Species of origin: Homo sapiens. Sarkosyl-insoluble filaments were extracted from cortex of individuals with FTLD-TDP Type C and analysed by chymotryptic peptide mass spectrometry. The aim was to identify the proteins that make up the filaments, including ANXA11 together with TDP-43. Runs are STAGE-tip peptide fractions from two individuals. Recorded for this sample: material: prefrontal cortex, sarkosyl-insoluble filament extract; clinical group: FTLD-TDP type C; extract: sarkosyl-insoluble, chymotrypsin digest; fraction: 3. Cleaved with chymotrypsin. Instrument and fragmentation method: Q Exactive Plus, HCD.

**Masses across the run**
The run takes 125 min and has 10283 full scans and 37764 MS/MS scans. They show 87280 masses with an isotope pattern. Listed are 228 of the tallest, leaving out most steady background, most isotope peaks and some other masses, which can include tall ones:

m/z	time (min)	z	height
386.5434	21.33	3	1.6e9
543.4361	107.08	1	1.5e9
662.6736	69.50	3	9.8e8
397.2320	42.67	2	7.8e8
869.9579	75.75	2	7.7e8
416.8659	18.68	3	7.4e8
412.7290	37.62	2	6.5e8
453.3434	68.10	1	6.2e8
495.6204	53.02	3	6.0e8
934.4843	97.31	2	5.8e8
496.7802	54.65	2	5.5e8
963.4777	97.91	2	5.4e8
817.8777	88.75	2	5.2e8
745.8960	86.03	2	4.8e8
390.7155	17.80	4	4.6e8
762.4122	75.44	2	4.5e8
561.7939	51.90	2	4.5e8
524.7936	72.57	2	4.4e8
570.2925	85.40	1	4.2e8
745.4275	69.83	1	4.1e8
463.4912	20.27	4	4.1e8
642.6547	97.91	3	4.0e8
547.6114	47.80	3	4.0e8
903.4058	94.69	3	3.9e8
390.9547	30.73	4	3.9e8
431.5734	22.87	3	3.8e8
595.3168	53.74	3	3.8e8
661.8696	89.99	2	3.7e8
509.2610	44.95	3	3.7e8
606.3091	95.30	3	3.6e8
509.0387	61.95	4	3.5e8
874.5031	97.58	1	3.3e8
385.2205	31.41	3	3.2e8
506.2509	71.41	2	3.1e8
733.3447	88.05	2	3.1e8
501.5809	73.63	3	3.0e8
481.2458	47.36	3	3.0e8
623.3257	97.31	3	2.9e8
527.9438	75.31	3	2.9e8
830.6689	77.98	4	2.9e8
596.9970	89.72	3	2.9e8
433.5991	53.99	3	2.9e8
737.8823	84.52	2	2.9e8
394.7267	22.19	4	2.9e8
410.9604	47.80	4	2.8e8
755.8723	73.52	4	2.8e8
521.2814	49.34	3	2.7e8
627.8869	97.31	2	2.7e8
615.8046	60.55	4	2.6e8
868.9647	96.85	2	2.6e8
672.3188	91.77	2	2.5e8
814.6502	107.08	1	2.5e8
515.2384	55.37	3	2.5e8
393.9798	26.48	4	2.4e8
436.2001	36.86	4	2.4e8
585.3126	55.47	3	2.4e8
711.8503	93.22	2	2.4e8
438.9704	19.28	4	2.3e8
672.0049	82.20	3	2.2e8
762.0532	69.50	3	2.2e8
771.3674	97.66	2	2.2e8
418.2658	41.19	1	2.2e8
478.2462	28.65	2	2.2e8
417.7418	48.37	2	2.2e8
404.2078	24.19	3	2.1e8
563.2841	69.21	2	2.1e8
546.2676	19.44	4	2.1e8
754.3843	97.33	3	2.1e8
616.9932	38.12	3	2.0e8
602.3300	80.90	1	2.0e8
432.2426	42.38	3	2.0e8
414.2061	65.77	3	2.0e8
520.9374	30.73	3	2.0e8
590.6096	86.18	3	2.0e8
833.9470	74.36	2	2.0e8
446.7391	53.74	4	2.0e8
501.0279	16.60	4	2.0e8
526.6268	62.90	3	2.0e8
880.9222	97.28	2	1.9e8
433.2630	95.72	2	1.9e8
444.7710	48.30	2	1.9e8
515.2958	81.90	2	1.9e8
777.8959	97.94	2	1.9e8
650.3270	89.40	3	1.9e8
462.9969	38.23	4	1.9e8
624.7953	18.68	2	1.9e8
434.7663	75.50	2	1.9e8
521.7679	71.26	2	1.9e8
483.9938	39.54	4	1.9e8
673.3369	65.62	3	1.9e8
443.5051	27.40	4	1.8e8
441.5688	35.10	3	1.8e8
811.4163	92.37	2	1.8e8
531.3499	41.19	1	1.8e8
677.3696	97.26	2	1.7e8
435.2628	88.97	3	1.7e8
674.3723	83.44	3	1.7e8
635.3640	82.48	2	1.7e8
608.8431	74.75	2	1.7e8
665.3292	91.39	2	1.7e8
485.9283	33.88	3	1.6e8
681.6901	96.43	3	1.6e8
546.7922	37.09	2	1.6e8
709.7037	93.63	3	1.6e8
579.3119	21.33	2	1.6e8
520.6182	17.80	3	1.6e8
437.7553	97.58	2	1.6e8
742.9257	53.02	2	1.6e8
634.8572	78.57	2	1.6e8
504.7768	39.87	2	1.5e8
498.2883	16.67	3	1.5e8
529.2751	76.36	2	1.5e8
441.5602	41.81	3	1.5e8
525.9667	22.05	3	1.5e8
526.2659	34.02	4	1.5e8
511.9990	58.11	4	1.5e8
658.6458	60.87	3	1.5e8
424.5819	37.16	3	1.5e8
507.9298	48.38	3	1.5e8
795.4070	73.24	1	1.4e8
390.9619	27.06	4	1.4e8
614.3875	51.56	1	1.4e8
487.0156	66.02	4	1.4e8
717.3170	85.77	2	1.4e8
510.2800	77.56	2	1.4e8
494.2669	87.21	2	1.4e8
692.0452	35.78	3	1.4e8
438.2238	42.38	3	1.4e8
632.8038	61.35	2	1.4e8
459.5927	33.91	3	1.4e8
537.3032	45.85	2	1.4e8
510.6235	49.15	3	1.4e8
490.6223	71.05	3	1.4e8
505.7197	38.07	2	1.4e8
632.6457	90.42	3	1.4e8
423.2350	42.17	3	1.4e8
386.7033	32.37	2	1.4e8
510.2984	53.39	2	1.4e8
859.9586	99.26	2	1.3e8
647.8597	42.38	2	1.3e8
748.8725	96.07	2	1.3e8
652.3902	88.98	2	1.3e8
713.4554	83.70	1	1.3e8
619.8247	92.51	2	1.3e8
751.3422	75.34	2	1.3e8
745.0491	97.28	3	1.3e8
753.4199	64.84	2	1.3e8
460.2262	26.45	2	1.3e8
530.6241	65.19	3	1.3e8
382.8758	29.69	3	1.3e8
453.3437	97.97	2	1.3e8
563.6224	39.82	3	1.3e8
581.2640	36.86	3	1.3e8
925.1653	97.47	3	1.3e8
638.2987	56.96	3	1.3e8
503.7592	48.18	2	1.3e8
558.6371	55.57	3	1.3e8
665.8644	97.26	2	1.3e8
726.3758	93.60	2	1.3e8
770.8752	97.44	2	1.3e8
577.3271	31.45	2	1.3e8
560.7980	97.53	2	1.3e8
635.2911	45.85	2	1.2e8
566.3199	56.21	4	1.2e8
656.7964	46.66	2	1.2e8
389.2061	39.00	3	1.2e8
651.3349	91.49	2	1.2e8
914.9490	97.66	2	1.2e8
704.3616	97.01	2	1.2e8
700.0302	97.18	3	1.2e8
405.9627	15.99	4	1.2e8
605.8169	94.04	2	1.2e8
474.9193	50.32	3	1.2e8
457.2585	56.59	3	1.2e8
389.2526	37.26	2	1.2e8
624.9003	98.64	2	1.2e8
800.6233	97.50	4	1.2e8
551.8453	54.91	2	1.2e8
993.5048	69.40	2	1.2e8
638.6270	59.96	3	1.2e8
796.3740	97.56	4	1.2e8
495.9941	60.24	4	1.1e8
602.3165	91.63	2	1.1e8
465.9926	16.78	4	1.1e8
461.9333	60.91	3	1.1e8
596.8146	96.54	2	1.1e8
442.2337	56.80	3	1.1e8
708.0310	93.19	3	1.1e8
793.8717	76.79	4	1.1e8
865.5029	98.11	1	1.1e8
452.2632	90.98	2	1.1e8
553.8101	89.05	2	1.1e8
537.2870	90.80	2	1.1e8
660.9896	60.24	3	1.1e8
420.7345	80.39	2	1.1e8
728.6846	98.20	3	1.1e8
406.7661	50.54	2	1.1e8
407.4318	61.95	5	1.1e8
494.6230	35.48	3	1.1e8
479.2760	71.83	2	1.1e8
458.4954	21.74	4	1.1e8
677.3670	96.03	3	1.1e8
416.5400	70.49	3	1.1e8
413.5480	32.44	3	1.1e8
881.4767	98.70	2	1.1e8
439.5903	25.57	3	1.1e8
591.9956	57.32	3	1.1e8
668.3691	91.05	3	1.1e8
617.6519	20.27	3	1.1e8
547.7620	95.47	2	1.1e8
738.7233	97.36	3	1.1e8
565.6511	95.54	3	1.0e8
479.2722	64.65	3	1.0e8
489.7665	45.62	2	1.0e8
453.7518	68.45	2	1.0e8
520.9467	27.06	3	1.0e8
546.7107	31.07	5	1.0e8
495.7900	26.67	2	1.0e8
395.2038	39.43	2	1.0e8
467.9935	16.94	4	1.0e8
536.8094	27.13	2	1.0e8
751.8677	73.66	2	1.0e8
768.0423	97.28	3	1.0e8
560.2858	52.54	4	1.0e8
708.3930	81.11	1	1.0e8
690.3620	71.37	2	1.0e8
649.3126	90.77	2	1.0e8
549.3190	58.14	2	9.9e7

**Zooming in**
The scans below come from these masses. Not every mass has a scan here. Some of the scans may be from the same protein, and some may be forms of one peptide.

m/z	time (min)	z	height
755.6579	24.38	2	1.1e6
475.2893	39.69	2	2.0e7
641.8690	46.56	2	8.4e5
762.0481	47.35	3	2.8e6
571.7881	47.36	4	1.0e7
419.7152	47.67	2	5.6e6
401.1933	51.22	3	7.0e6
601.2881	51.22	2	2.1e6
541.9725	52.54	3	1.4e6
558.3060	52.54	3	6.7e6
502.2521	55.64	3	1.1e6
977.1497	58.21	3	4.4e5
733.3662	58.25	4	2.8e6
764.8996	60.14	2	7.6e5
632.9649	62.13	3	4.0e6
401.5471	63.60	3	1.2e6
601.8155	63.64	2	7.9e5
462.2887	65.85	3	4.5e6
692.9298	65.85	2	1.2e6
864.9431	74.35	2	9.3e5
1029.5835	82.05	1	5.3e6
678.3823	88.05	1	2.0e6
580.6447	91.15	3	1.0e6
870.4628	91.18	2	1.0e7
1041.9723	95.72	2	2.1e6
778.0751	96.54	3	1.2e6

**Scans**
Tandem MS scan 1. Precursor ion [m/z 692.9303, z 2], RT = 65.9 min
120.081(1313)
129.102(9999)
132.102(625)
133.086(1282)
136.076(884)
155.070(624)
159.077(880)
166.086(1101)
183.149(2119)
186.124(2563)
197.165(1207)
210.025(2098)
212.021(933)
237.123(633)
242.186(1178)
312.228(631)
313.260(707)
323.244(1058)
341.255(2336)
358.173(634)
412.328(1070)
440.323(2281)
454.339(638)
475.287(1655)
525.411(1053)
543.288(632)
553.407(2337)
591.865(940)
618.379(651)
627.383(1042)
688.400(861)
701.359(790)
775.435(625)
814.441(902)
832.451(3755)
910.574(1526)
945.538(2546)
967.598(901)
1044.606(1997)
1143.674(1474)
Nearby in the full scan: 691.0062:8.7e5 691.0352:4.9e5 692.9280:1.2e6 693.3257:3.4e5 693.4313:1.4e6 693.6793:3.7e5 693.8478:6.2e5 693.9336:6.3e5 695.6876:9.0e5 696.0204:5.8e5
Candidates:
1. KLVVLGSGGVGKSAL (99%)
Protein: Ras-related protein Rap-1A (RAP1A, P62834) (or a close relative)
Peak labels: 132.102: y(1) | 159.077: internal-SA | 186.124: internal-GK | 242.186: b(2) | 312.228: internal-LVV | 313.260: a(3) | 323.244: b(3)-H2O | 341.255: b(3) | 412.328: a(4) | 440.323: b(4) | 475.287: y(5) | 525.411: a(5) | 553.407: b(5) | 591.865: b(13)^2+ | 618.379: b(14)-H2O^2+ | 627.383: b(14)^2+ | 688.400: y(8) | 775.435: y(9) | 814.441: y(10)-H2O | 832.451: y(10) | 910.574: b(10) | 945.538: y(11) | 967.598: b(11) | 1044.606: y(12) | 1143.674: y(13)

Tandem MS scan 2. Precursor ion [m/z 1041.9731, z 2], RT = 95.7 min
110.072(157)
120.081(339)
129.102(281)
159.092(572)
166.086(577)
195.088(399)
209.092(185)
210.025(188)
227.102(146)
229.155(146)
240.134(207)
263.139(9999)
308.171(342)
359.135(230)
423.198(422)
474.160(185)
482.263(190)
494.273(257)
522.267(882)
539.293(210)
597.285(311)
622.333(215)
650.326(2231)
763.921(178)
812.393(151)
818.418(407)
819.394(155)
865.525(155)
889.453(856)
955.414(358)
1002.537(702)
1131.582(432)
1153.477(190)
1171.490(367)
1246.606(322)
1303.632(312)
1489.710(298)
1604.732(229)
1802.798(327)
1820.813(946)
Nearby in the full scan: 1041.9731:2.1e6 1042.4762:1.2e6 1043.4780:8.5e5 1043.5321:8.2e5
Candidates:
1. GHLDVQPAALEDGWDSEPF (99%)
Protein: Cytosolic non-specific dipeptidase (CNDP2, Q96KP4)
Peak labels: 110.072: imm H | 120.081: imm F | 159.092: imm W | 166.086: y(1) | 195.088: b(2) | 209.092: internal-EP-H2O | 227.102: internal-EP | 240.134: internal-PAA | 263.139: y(2) | 308.171: b(3) | 359.135: internal-DGW | 423.198: b(4) | 474.160: internal-DGWD | 482.263: internal-PAALE | 494.273: a(5) | 522.267: b(5) | 597.285: internal-PAALED | 622.333: a(6) | 650.326: b(6) | 818.418: b(8) | 889.453: b(9) | 1002.537: b(10) | 1131.582: b(11) | 1246.606: b(12) | 1303.632: b(13) | 1489.710: b(14) | 1604.732: b(15) | 1802.798: b(17)-H2O | 1820.813: b(17)

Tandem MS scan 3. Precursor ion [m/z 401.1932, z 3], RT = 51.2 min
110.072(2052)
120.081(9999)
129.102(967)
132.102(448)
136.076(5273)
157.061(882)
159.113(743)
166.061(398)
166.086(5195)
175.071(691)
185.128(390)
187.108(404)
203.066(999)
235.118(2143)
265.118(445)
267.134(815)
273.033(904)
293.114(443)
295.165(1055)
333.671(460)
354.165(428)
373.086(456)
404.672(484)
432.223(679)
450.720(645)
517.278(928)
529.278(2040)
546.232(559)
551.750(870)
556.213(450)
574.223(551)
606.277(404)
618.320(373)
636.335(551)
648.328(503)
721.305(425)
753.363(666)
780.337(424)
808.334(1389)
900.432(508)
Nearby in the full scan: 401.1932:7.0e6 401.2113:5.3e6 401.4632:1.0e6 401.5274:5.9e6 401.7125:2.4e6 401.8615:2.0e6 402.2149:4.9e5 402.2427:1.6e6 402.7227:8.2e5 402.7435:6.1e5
Candidates:
1. VSDFSHPHYL (99%)
Protein: Cytosolic non-specific dipeptidase (CNDP2, Q96KP4)
Peak labels: 110.072: imm H | 120.081: imm F | 132.102: y(1) | 136.076: imm Y | 159.113: a(2) | 175.071: internal-SD-CO | 187.108: b(2) | 203.066: internal-SD | 235.118: internal-HP | 295.165: y(2) | 333.671: y(5)^2+ | 432.223: y(3) | 450.720: y(7)^2+ | 529.278: y(4) | 551.750: y(9)^2+ | 753.363: y(6) | 900.432: y(7)

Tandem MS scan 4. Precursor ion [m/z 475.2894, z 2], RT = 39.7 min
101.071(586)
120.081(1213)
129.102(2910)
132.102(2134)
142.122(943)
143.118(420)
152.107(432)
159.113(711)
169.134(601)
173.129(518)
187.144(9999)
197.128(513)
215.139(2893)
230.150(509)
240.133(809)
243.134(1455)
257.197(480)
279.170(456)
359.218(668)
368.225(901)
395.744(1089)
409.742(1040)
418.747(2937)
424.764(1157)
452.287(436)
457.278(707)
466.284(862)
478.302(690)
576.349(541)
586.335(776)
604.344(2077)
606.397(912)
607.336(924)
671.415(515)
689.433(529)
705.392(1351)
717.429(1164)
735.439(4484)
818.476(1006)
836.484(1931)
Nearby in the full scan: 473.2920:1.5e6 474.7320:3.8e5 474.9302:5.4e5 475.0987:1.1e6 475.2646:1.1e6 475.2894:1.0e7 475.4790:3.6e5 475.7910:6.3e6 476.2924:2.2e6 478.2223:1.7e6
Candidates:
1. LTKKFAEL (99%)
Protein: Cytosolic non-specific dipeptidase (CNDP2, Q96KP4)
Peak labels: 120.081: imm F | 132.102: y(1) | 187.144: a(2) | 197.128: b(2)-H2O | 215.139: b(2) | 230.150: internal-TK | 243.134: y(2)-H2O | 257.197: internal-KK | 359.218: y(6)-H2O^2+ | 368.225: y(6)^2+ | 409.742: b(7)^2+ | 418.747: y(7)^2+ | 466.284: precursor-H2O^2+ | 689.433: b(6) | 717.429: y(6)-H2O | 735.439: y(6) | 818.476: b(7) | 836.484: y(7)

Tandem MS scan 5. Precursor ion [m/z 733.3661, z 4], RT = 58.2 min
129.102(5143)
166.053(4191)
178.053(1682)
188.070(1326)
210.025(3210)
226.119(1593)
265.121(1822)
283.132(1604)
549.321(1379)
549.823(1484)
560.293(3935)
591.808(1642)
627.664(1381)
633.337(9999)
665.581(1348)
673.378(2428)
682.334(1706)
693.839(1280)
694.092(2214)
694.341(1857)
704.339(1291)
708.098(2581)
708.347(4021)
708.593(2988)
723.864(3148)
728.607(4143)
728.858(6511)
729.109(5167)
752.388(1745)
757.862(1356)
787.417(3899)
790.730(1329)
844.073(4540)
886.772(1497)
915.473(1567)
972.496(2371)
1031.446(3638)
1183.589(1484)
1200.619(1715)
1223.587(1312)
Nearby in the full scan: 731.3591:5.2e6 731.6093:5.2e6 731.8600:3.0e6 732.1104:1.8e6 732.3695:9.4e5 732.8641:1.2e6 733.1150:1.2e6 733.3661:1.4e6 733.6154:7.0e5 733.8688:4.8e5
Candidates:
1. VGNKC(cam)DLEDERVVGKEQGQNLARQW at M+2 (90%)
Protein: Ras-related protein Rap-1A (RAP1A, P62834) (or a close relative)
Peak labels: 129.102: a(2) | 560.293: y(4) | 633.337: y(16)^3+ | 673.378: y(5) | 693.839: y(23)^4+ | 694.092: y(23)^4+ isotope | 694.341: y(23)^4+ 2nd isotope | 708.098: y(24)^4+ | 708.347: y(24)^4+ isotope | 708.593: y(24)^4+ 2nd isotope | 728.607: precursor-NH3^4+ | 728.858: precursor-NH3^4+ isotope | 729.109: precursor-NH3^4+ 2nd isotope | 752.388: y(19)^3+ | 757.862: b(13)^2+ | 787.417: y(6) | 790.730: y(20)^3+ | 844.073: y(21)^3+ | 886.772: y(22)^3+ | 915.473: y(7) | 972.496: y(8) | 1031.446: b(9)

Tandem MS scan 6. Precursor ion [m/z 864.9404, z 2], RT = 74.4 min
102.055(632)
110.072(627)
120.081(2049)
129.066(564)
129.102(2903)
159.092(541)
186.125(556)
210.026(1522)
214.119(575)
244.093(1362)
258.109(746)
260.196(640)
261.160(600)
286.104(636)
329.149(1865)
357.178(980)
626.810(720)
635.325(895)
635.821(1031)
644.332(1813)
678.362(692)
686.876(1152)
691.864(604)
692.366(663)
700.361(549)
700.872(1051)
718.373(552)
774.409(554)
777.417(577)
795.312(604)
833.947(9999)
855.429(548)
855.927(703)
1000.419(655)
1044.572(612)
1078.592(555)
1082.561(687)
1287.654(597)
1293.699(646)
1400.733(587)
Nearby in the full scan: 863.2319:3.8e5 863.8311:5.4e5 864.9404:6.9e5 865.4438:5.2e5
Candidates:
1. ESSAKSKINVNEIFY (90%)
Protein: Ras-related protein Rap-1A (RAP1A, P62834) (or a close relative)
Peak labels: 102.055: a(1) | 120.081: imm F | 286.104: b(3)-H2O | 329.149: y(2) | 357.178: internal-NEI | 635.325: b(12)-H2O^2+ | 635.821: b(12)-NH3^2+ | 644.332: b(12)^2+ | 691.864: b(13)-H2O^2+ | 692.366: b(13)-NH3^2+ | 700.361: b(7)-H2O | 700.872: b(13)^2+ | 718.373: b(7) | 774.409: b(14)^2+ | 1044.572: b(10) | 1287.654: b(12) | 1400.733: b(13)

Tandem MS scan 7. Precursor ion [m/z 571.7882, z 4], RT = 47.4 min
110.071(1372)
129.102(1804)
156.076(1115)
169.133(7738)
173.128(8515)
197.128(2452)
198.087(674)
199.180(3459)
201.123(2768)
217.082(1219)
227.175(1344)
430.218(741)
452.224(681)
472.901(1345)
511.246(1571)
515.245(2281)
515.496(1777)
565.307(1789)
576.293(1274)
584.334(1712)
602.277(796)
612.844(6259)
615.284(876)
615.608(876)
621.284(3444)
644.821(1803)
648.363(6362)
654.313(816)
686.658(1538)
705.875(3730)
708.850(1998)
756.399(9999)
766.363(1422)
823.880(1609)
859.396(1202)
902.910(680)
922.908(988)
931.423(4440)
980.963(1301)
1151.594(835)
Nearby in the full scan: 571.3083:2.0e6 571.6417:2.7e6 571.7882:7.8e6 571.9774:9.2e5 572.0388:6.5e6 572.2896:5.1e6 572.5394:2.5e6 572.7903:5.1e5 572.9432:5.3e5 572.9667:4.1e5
Candidates:
1. LLPVGSADDGAHSQNEKLNRY (99%)
Protein: Cytosolic non-specific dipeptidase (CNDP2, Q96KP4)
Peak labels: 110.071: imm H | 199.180: a(2) | 227.175: b(2) | 430.218: y(10)^3+ | 452.224: y(3) | 472.901: y(12)^3+ | 511.246: y(13)^3+ | 515.245: y(19)^4+ | 515.496: y(19)^4+ isotope | 565.307: y(4) | 576.293: y(9)^2+ | 602.277: y(16)^3+ | 621.284: y(17)^3+ | 644.821: y(10)^2+ | 654.313: y(18)^3+ | 686.658: y(19)^3+ | 708.850: y(12)^2+ | 766.363: y(13)^2+ | 823.880: y(14)^2+ | 859.396: y(15)^2+ | 902.910: y(16)^2+ | 922.908: y(17)-NH3^2+ | 931.423: y(17)^2+ | 980.963: y(18)^2+

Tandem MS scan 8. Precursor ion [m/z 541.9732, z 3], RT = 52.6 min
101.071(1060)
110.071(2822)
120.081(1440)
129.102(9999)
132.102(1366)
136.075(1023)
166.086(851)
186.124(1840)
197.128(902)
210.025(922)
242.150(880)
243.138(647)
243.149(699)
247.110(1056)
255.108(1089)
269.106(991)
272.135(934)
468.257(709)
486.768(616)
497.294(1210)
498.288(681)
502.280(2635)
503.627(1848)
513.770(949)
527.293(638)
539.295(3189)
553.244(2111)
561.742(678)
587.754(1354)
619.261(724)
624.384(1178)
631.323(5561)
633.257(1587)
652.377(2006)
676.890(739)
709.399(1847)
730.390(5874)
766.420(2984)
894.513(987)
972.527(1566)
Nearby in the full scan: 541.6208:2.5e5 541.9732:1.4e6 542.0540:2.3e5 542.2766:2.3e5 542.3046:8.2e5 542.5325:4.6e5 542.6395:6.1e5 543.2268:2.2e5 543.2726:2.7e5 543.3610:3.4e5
Candidates:
1. DRPVAIGGKVEVRPM (99%)
Protein: Dihydrolipoyllysine-residue succinyltransferase component of 2-oxoglutarate dehydrogenase complex, mitochondrial (DLST, P36957)
Peak labels: 186.124: internal-GK | 197.128: internal-PV | 242.150: internal-AIG | 247.110: y(2) | 255.108: b(2)-NH3 | 272.135: b(2) | 468.257: b(4) | 486.768: y(9)^2+ | 497.294: b(10)^2+ | 502.280: y(4) | 503.627: y(14)^3+ | 539.295: b(5) | 624.384: a(6) | 631.323: y(5) | 652.377: b(6) | 676.890: y(13)^2+ | 709.399: b(7) | 730.390: y(6) | 766.420: b(8) | 894.513: b(9) | 972.527: y(9)

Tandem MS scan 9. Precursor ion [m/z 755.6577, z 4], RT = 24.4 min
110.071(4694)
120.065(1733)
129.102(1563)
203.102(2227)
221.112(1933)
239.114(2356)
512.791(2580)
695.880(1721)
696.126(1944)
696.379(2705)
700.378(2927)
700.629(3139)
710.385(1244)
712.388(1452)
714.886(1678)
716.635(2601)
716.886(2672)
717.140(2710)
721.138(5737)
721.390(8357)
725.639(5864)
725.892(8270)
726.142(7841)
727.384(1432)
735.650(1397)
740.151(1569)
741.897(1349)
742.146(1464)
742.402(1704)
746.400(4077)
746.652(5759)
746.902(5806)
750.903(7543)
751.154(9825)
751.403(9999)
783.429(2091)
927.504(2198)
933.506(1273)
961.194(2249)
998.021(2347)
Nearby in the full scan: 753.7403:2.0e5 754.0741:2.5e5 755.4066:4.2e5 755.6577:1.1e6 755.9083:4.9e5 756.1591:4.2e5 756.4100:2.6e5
Candidates: none found

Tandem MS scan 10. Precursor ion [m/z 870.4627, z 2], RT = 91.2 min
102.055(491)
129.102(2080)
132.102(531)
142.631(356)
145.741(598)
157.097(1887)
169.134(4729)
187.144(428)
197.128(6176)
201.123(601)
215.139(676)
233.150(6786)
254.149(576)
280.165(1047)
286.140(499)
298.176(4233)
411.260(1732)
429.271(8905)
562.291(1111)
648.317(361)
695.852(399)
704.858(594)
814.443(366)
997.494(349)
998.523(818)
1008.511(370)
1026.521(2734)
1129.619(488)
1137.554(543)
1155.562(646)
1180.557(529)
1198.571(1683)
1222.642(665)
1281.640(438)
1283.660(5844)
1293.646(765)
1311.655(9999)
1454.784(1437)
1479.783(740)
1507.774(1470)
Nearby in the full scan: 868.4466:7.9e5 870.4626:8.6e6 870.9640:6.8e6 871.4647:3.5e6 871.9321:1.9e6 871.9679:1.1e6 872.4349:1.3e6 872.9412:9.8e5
Candidates:
1. GVEPDLTREGGSIPVTL (99%)
Protein: Cytosolic non-specific dipeptidase (CNDP2, Q96KP4)
Peak labels: 102.055: imm E | 129.102: a(2) | 132.102: y(1) | 157.097: b(2) | 169.134: internal-PV-CO | 197.128: internal-PV | 201.123: internal-SI | 215.139: y(2)-H2O | 233.150: y(2) | 280.165: internal-SIP-H2O | 286.140: b(3) | 298.176: internal-SIP | 411.260: y(4)-H2O | 429.271: y(4) | 695.852: b(14)-H2O^2+ | 704.858: b(14)^2+ | 997.494: b(9) | 1129.619: y(11) | 1180.557: b(12)-H2O | 1198.571: b(12) | 1283.660: a(13) | 1293.646: b(13)-H2O | 1311.655: b(13) | 1454.784: y(14) | 1479.783: a(15) | 1507.774: b(15)

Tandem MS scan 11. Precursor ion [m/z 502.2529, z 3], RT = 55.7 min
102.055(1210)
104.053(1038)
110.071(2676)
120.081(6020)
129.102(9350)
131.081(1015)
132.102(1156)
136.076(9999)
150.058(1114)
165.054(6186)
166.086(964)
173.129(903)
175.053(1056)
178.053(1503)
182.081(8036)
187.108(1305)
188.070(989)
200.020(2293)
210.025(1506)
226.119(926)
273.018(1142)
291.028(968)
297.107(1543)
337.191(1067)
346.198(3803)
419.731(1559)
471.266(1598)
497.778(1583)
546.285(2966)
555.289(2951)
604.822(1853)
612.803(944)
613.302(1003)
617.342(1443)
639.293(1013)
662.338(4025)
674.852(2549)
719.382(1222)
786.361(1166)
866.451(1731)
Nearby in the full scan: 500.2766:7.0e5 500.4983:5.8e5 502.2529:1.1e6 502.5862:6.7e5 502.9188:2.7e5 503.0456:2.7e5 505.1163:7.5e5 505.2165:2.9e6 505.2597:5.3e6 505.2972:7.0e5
Candidates:
1. ARKDTFFKDVDY (99%)
Protein: Cytosolic non-specific dipeptidase (CNDP2, Q96KP4)
Peak labels: 120.081: imm F | 136.076: imm Y | 182.081: y(1) | 297.107: y(2) | 471.266: b(4) | 497.778: b(8)^2+ | 546.285: b(9)-H2O^2+ | 555.289: b(9)^2+ | 604.822: b(10)^2+ | 639.293: y(5) | 662.338: b(11)^2+ | 719.382: b(6) | 786.361: y(6) | 866.451: b(7)

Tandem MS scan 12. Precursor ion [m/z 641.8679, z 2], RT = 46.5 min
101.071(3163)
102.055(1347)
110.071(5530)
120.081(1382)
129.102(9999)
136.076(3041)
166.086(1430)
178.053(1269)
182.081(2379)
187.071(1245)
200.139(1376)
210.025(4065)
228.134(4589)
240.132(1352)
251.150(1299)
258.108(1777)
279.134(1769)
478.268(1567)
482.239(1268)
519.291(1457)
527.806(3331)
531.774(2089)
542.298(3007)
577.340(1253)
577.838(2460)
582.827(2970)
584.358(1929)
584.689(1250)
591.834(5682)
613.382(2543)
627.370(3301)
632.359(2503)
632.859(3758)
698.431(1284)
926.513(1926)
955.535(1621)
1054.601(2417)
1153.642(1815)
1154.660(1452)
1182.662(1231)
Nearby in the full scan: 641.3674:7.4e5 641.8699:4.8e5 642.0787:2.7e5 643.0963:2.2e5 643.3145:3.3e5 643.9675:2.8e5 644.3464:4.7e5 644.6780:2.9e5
Candidates: unassigned

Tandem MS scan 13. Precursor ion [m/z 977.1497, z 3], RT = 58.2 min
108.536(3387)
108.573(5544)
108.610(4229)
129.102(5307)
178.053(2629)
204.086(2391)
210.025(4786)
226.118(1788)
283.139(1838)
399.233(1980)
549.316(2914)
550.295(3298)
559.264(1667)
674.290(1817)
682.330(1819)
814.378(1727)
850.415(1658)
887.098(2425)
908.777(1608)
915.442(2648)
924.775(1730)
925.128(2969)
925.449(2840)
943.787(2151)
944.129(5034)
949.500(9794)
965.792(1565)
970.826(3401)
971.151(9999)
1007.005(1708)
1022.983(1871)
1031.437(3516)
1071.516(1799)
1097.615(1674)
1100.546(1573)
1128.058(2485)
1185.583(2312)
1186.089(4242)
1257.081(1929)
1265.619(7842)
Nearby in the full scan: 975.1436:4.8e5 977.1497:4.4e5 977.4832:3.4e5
Candidates:
1. VGNKC(cam)DLEDERVVGKEQGQNLARQW at M+1 (90%)
Protein: Ras-related protein Rap-1A (RAP1A, P62834) (or a close relative)
Peak labels: 129.102: a(2) | 399.233: b(4) | 559.264: b(5) | 674.290: b(6) | 850.415: b(15)^2+ | 943.787: y(24)^3+ | 944.129: y(24)^3+ isotope | 949.500: y(16)^2+ | 970.826: precursor-H2O^3+ | 971.151: precursor-NH3^3+ | 1007.005: y(17)^2+ | 1031.437: b(9) | 1071.516: b(19)^2+ | 1100.546: y(9) | 1128.058: y(19)^2+ | 1185.583: y(20)^2+ | 1186.089: y(20)^2+ isotope | 1257.081: y(21)-NH3^2+ | 1265.619: y(21)^2+

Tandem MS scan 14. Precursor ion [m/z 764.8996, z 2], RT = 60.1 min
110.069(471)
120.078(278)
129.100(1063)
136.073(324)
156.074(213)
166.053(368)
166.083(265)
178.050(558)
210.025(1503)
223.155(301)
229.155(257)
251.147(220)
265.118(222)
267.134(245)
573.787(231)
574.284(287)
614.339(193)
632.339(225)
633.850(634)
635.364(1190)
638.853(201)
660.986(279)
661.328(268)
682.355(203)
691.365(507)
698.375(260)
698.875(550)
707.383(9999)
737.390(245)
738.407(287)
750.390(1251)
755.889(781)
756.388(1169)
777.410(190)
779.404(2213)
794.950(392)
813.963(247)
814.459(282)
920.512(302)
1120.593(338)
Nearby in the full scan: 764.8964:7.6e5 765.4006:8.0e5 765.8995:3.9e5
Candidates:
1. DHRLIDGREAVTF (99%)
Protein: Dihydrolipoyllysine-residue succinyltransferase component of 2-oxoglutarate dehydrogenase complex, mitochondrial (DLST, P36957)
Peak labels: 110.069: imm H | 120.078: imm F | 166.083: y(1) | 267.134: y(2) | 573.787: b(10)-NH3^2+ | 574.284: b(10)-NH3^2+ isotope | 635.364: b(5) | 638.853: y(11)^2+ | 682.355: b(12)^2+ | 698.375: y(12)-H2O^2+ | 698.875: y(12)-NH3^2+ | 707.383: y(12)^2+ | 750.390: b(6) | 755.889: precursor-H2O^2+ | 756.388: precursor-NH3^2+ | 779.404: y(7) | 1120.593: y(10)

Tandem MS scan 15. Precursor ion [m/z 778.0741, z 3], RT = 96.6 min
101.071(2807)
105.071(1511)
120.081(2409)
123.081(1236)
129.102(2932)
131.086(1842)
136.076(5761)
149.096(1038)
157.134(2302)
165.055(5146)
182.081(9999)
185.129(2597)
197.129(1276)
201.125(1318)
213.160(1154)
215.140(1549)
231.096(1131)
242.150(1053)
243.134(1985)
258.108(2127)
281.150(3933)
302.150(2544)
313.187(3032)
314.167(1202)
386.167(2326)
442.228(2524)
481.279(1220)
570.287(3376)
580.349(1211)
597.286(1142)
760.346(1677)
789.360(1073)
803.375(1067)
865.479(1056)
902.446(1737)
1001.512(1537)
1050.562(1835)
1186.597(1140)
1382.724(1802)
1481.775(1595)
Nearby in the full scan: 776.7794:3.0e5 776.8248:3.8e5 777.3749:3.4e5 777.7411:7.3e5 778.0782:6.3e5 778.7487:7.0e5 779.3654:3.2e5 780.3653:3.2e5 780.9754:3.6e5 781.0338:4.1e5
Candidates:
1. ALQEQPVVNAVIDDTTKEVVY at M+1 (90%)
Protein: Dihydrolipoyllysine-residue succinyltransferase component of 2-oxoglutarate dehydrogenase complex, mitochondrial (DLST, P36957)
Peak labels: 101.071: imm Q | 136.076: imm Y | 157.134: a(2) | 182.081: y(1) | 185.129: b(2) | 197.129: internal-PV | 213.160: internal-VI | 242.150: internal-LQ | 258.108: internal-QE | 281.150: y(2) | 313.187: b(3) | 386.167: internal-QEQ | 442.228: b(4) | 481.279: internal-PVVNA | 570.287: b(5) | 580.349: internal-PVVNAV | 865.479: b(8) | 1001.512: y(18)-NH3^2+ | 1050.562: b(10)

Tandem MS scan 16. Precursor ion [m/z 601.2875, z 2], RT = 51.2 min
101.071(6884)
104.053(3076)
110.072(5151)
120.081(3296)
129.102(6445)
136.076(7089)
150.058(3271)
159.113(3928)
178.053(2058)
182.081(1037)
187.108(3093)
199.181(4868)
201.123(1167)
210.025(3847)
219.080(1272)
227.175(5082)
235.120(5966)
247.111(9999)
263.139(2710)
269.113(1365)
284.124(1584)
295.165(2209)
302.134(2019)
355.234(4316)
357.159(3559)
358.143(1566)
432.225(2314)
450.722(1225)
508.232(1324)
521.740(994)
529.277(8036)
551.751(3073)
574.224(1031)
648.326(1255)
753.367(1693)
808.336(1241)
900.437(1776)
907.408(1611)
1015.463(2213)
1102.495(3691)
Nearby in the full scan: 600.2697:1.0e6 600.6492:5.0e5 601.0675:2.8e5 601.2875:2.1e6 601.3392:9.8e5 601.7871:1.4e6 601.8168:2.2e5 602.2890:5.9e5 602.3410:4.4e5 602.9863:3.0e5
The same neutral mass as scan 3, at another charge and at about the same time. Shared peaks include scan 3's b(2), y(2), y(3), y(4), y(6), y(7), y(7)^2+ and y(9)^2+.
Candidates:
1. VSDFSHPHYL (99%)
Protein: Cytosolic non-specific dipeptidase (CNDP2, Q96KP4)
Peak labels: 110.072: imm H | 120.081: imm F | 136.076: imm Y | 159.113: a(2) | 187.108: b(2) | 235.120: internal-HP | 284.124: b(3)-H2O | 295.165: y(2) | 302.134: b(3) | 432.225: y(3) | 450.722: y(7)^2+ | 508.232: y(8)^2+ | 529.277: y(4) | 551.751: y(9)^2+ | 753.367: y(6) | 900.437: y(7) | 907.408: b(8) | 1015.463: y(8) | 1102.495: y(9)

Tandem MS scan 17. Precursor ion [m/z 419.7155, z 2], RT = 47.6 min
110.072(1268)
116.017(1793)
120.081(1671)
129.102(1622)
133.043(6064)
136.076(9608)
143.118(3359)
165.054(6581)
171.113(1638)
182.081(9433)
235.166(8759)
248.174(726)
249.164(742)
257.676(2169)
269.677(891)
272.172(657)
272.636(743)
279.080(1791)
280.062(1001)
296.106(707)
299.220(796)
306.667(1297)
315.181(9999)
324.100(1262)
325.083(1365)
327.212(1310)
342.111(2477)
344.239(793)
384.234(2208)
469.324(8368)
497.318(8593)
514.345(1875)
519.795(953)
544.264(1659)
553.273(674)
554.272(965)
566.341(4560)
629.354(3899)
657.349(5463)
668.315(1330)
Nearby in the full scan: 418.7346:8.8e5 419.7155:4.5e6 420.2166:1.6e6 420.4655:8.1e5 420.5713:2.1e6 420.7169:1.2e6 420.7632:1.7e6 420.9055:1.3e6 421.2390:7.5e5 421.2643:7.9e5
Candidates:
1. GLRGIC(cam)Y (90%)
Protein: Cytosolic non-specific dipeptidase (CNDP2, Q96KP4)
Peak labels: 133.043: imm C(cam) | 136.076: imm Y | 143.118: a(2) | 171.113: b(2) | 182.081: y(1) | 249.164: b(5)^2+ | 299.220: a(3) | 324.100: y(2)-H2O | 327.212: b(3) | 342.111: y(2) | 384.234: b(4) | 469.324: a(5) | 497.318: b(5) | 629.354: a(6) | 657.349: b(6) | 668.315: y(5)

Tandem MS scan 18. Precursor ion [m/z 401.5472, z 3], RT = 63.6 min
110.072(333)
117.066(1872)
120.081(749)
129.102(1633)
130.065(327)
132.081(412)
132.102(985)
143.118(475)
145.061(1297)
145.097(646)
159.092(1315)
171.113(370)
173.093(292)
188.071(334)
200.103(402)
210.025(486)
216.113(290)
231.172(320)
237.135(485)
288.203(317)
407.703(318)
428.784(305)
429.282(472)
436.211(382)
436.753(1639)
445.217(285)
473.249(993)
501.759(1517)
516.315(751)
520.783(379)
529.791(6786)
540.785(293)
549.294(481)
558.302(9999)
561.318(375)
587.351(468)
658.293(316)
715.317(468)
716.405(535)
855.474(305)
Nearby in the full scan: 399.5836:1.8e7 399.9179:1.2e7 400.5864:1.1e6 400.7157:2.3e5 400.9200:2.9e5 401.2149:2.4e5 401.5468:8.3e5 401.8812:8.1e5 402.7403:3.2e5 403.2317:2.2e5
Candidates:
1. SGWREADRLL (99%)
Protein: Peroxisomal N(1)-acetyl-spermine/spermidine oxidase (PAOX, Q6QHF9)
Peak labels: 117.066: a(2) | 132.102: y(1) | 145.061: b(2) | 159.092: imm W | 436.753: y(7)^2+ | 516.315: y(4) | 520.783: y(8)-H2O^2+ | 529.791: y(8)^2+ | 549.294: y(9)-H2O^2+ | 558.302: y(9)^2+ | 587.351: y(5) | 855.474: y(7)-NH3

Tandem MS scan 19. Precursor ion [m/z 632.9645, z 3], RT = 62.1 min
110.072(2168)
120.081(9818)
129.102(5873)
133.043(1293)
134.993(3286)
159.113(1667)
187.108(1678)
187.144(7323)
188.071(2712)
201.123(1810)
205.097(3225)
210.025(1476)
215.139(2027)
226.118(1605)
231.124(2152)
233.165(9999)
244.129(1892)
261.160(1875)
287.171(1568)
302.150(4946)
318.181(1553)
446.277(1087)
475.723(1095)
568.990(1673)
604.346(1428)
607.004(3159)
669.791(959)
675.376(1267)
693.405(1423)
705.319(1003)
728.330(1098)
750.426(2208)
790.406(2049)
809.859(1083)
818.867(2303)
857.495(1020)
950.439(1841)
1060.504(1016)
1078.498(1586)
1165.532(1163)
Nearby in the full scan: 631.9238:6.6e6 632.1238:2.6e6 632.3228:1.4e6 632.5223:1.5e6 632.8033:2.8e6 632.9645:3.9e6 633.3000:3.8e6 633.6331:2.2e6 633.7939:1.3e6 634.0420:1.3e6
Candidates:
1. FIEVEC(cam)SNKDLHSGVY (60%)
Protein: Cytosolic non-specific dipeptidase (CNDP2, Q96KP4), if the peptide is right
Peak labels: 110.072: imm H | 120.081: imm F | 133.043: imm C(cam) | 233.165: a(2) | 261.160: b(2) | 728.330: b(12)-NH3^2+ | 809.859: y(14)-H2O^2+ | 818.867: y(14)^2+
Probably mixed in: VSGAC(cam)DASAKLW [z=2] - 187.108: b(2) | 205.097: y(1) | 244.129: b(3) | 318.181: y(2) | 446.277: y(3) | 604.346: y(5) | 790.406: y(7) | 950.439: y(8) | 1060.504: b(11) | 1078.498: y(10) | 1165.532: y(11)

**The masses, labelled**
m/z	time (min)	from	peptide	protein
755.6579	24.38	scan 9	unlabelled	-
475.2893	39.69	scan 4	LTKKFAEL	CNDP2
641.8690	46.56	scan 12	unlabelled	-
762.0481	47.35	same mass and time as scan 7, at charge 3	LLPVGSADDGAHSQNEKLNRY	CNDP2
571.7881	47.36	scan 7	LLPVGSADDGAHSQNEKLNRY	CNDP2
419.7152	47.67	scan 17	GLRGIC(cam)Y	CNDP2
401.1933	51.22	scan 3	VSDFSHPHYL	CNDP2
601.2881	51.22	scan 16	VSDFSHPHYL	CNDP2
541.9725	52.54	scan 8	DRPVAIGGKVEVRPM	DLST
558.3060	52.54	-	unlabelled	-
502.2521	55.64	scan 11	ARKDTFFKDVDY	CNDP2
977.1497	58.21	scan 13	VGNKC(cam)DLEDERVVGKEQGQNLARQW at M+1	RAP1A (or a close relative)
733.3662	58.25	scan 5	VGNKC(cam)DLEDERVVGKEQGQNLARQW at M+2	RAP1A (or a close relative)
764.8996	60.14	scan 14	DHRLIDGREAVTF	DLST
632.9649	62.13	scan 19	FIEVEC(cam)SNKDLHSGVY (uncertain)	CNDP2, if the peptide is right
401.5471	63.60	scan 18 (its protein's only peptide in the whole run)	SGWREADRLL	PAOX (rests on one peptide)
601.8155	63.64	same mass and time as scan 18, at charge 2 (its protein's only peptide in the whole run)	SGWREADRLL	PAOX (rests on one peptide)
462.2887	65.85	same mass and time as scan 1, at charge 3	KLVVLGSGGVGKSAL	RAP1A (or a close relative)
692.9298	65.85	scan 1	KLVVLGSGGVGKSAL	RAP1A (or a close relative)
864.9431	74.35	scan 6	ESSAKSKINVNEIFY	RAP1A (or a close relative)
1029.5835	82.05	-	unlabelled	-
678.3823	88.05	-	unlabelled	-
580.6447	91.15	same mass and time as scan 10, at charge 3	GVEPDLTREGGSIPVTL	CNDP2
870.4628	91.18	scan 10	GVEPDLTREGGSIPVTL	CNDP2
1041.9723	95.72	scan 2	GHLDVQPAALEDGWDSEPF	CNDP2
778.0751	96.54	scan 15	ALQEQPVVNAVIDDTTKEVVY at M+1	DLST

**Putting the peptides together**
- Scans 1, 5, 6 and 13: 3 peptides of Ras-related protein Rap-1A (RAP1A, P62834). These scans cover residues 5-19, 114-138 and 145-159 of its 184 residues. Each could also come from a close relative.
- Scans 2, 3, 4, 7, 10, 11, 16 and 17: 7 peptides of Cytosolic non-specific dipeptidase (CNDP2, Q96KP4). These scans cover residues 98-116, 179-190, 209-215, 361-368, 386-395, 406-422 and 434-454 of its 475 residues. Scan 19 may belong here too.
- Scans 8, 14 and 15: 3 peptides of Dihydrolipoyllysine-residue succinyltransferase component of 2-oxoglutarate dehydrogenase complex, mitochondrial (DLST, P36957). These scans cover residues 291-311, 401-415 and 423-435 of its 453 residues.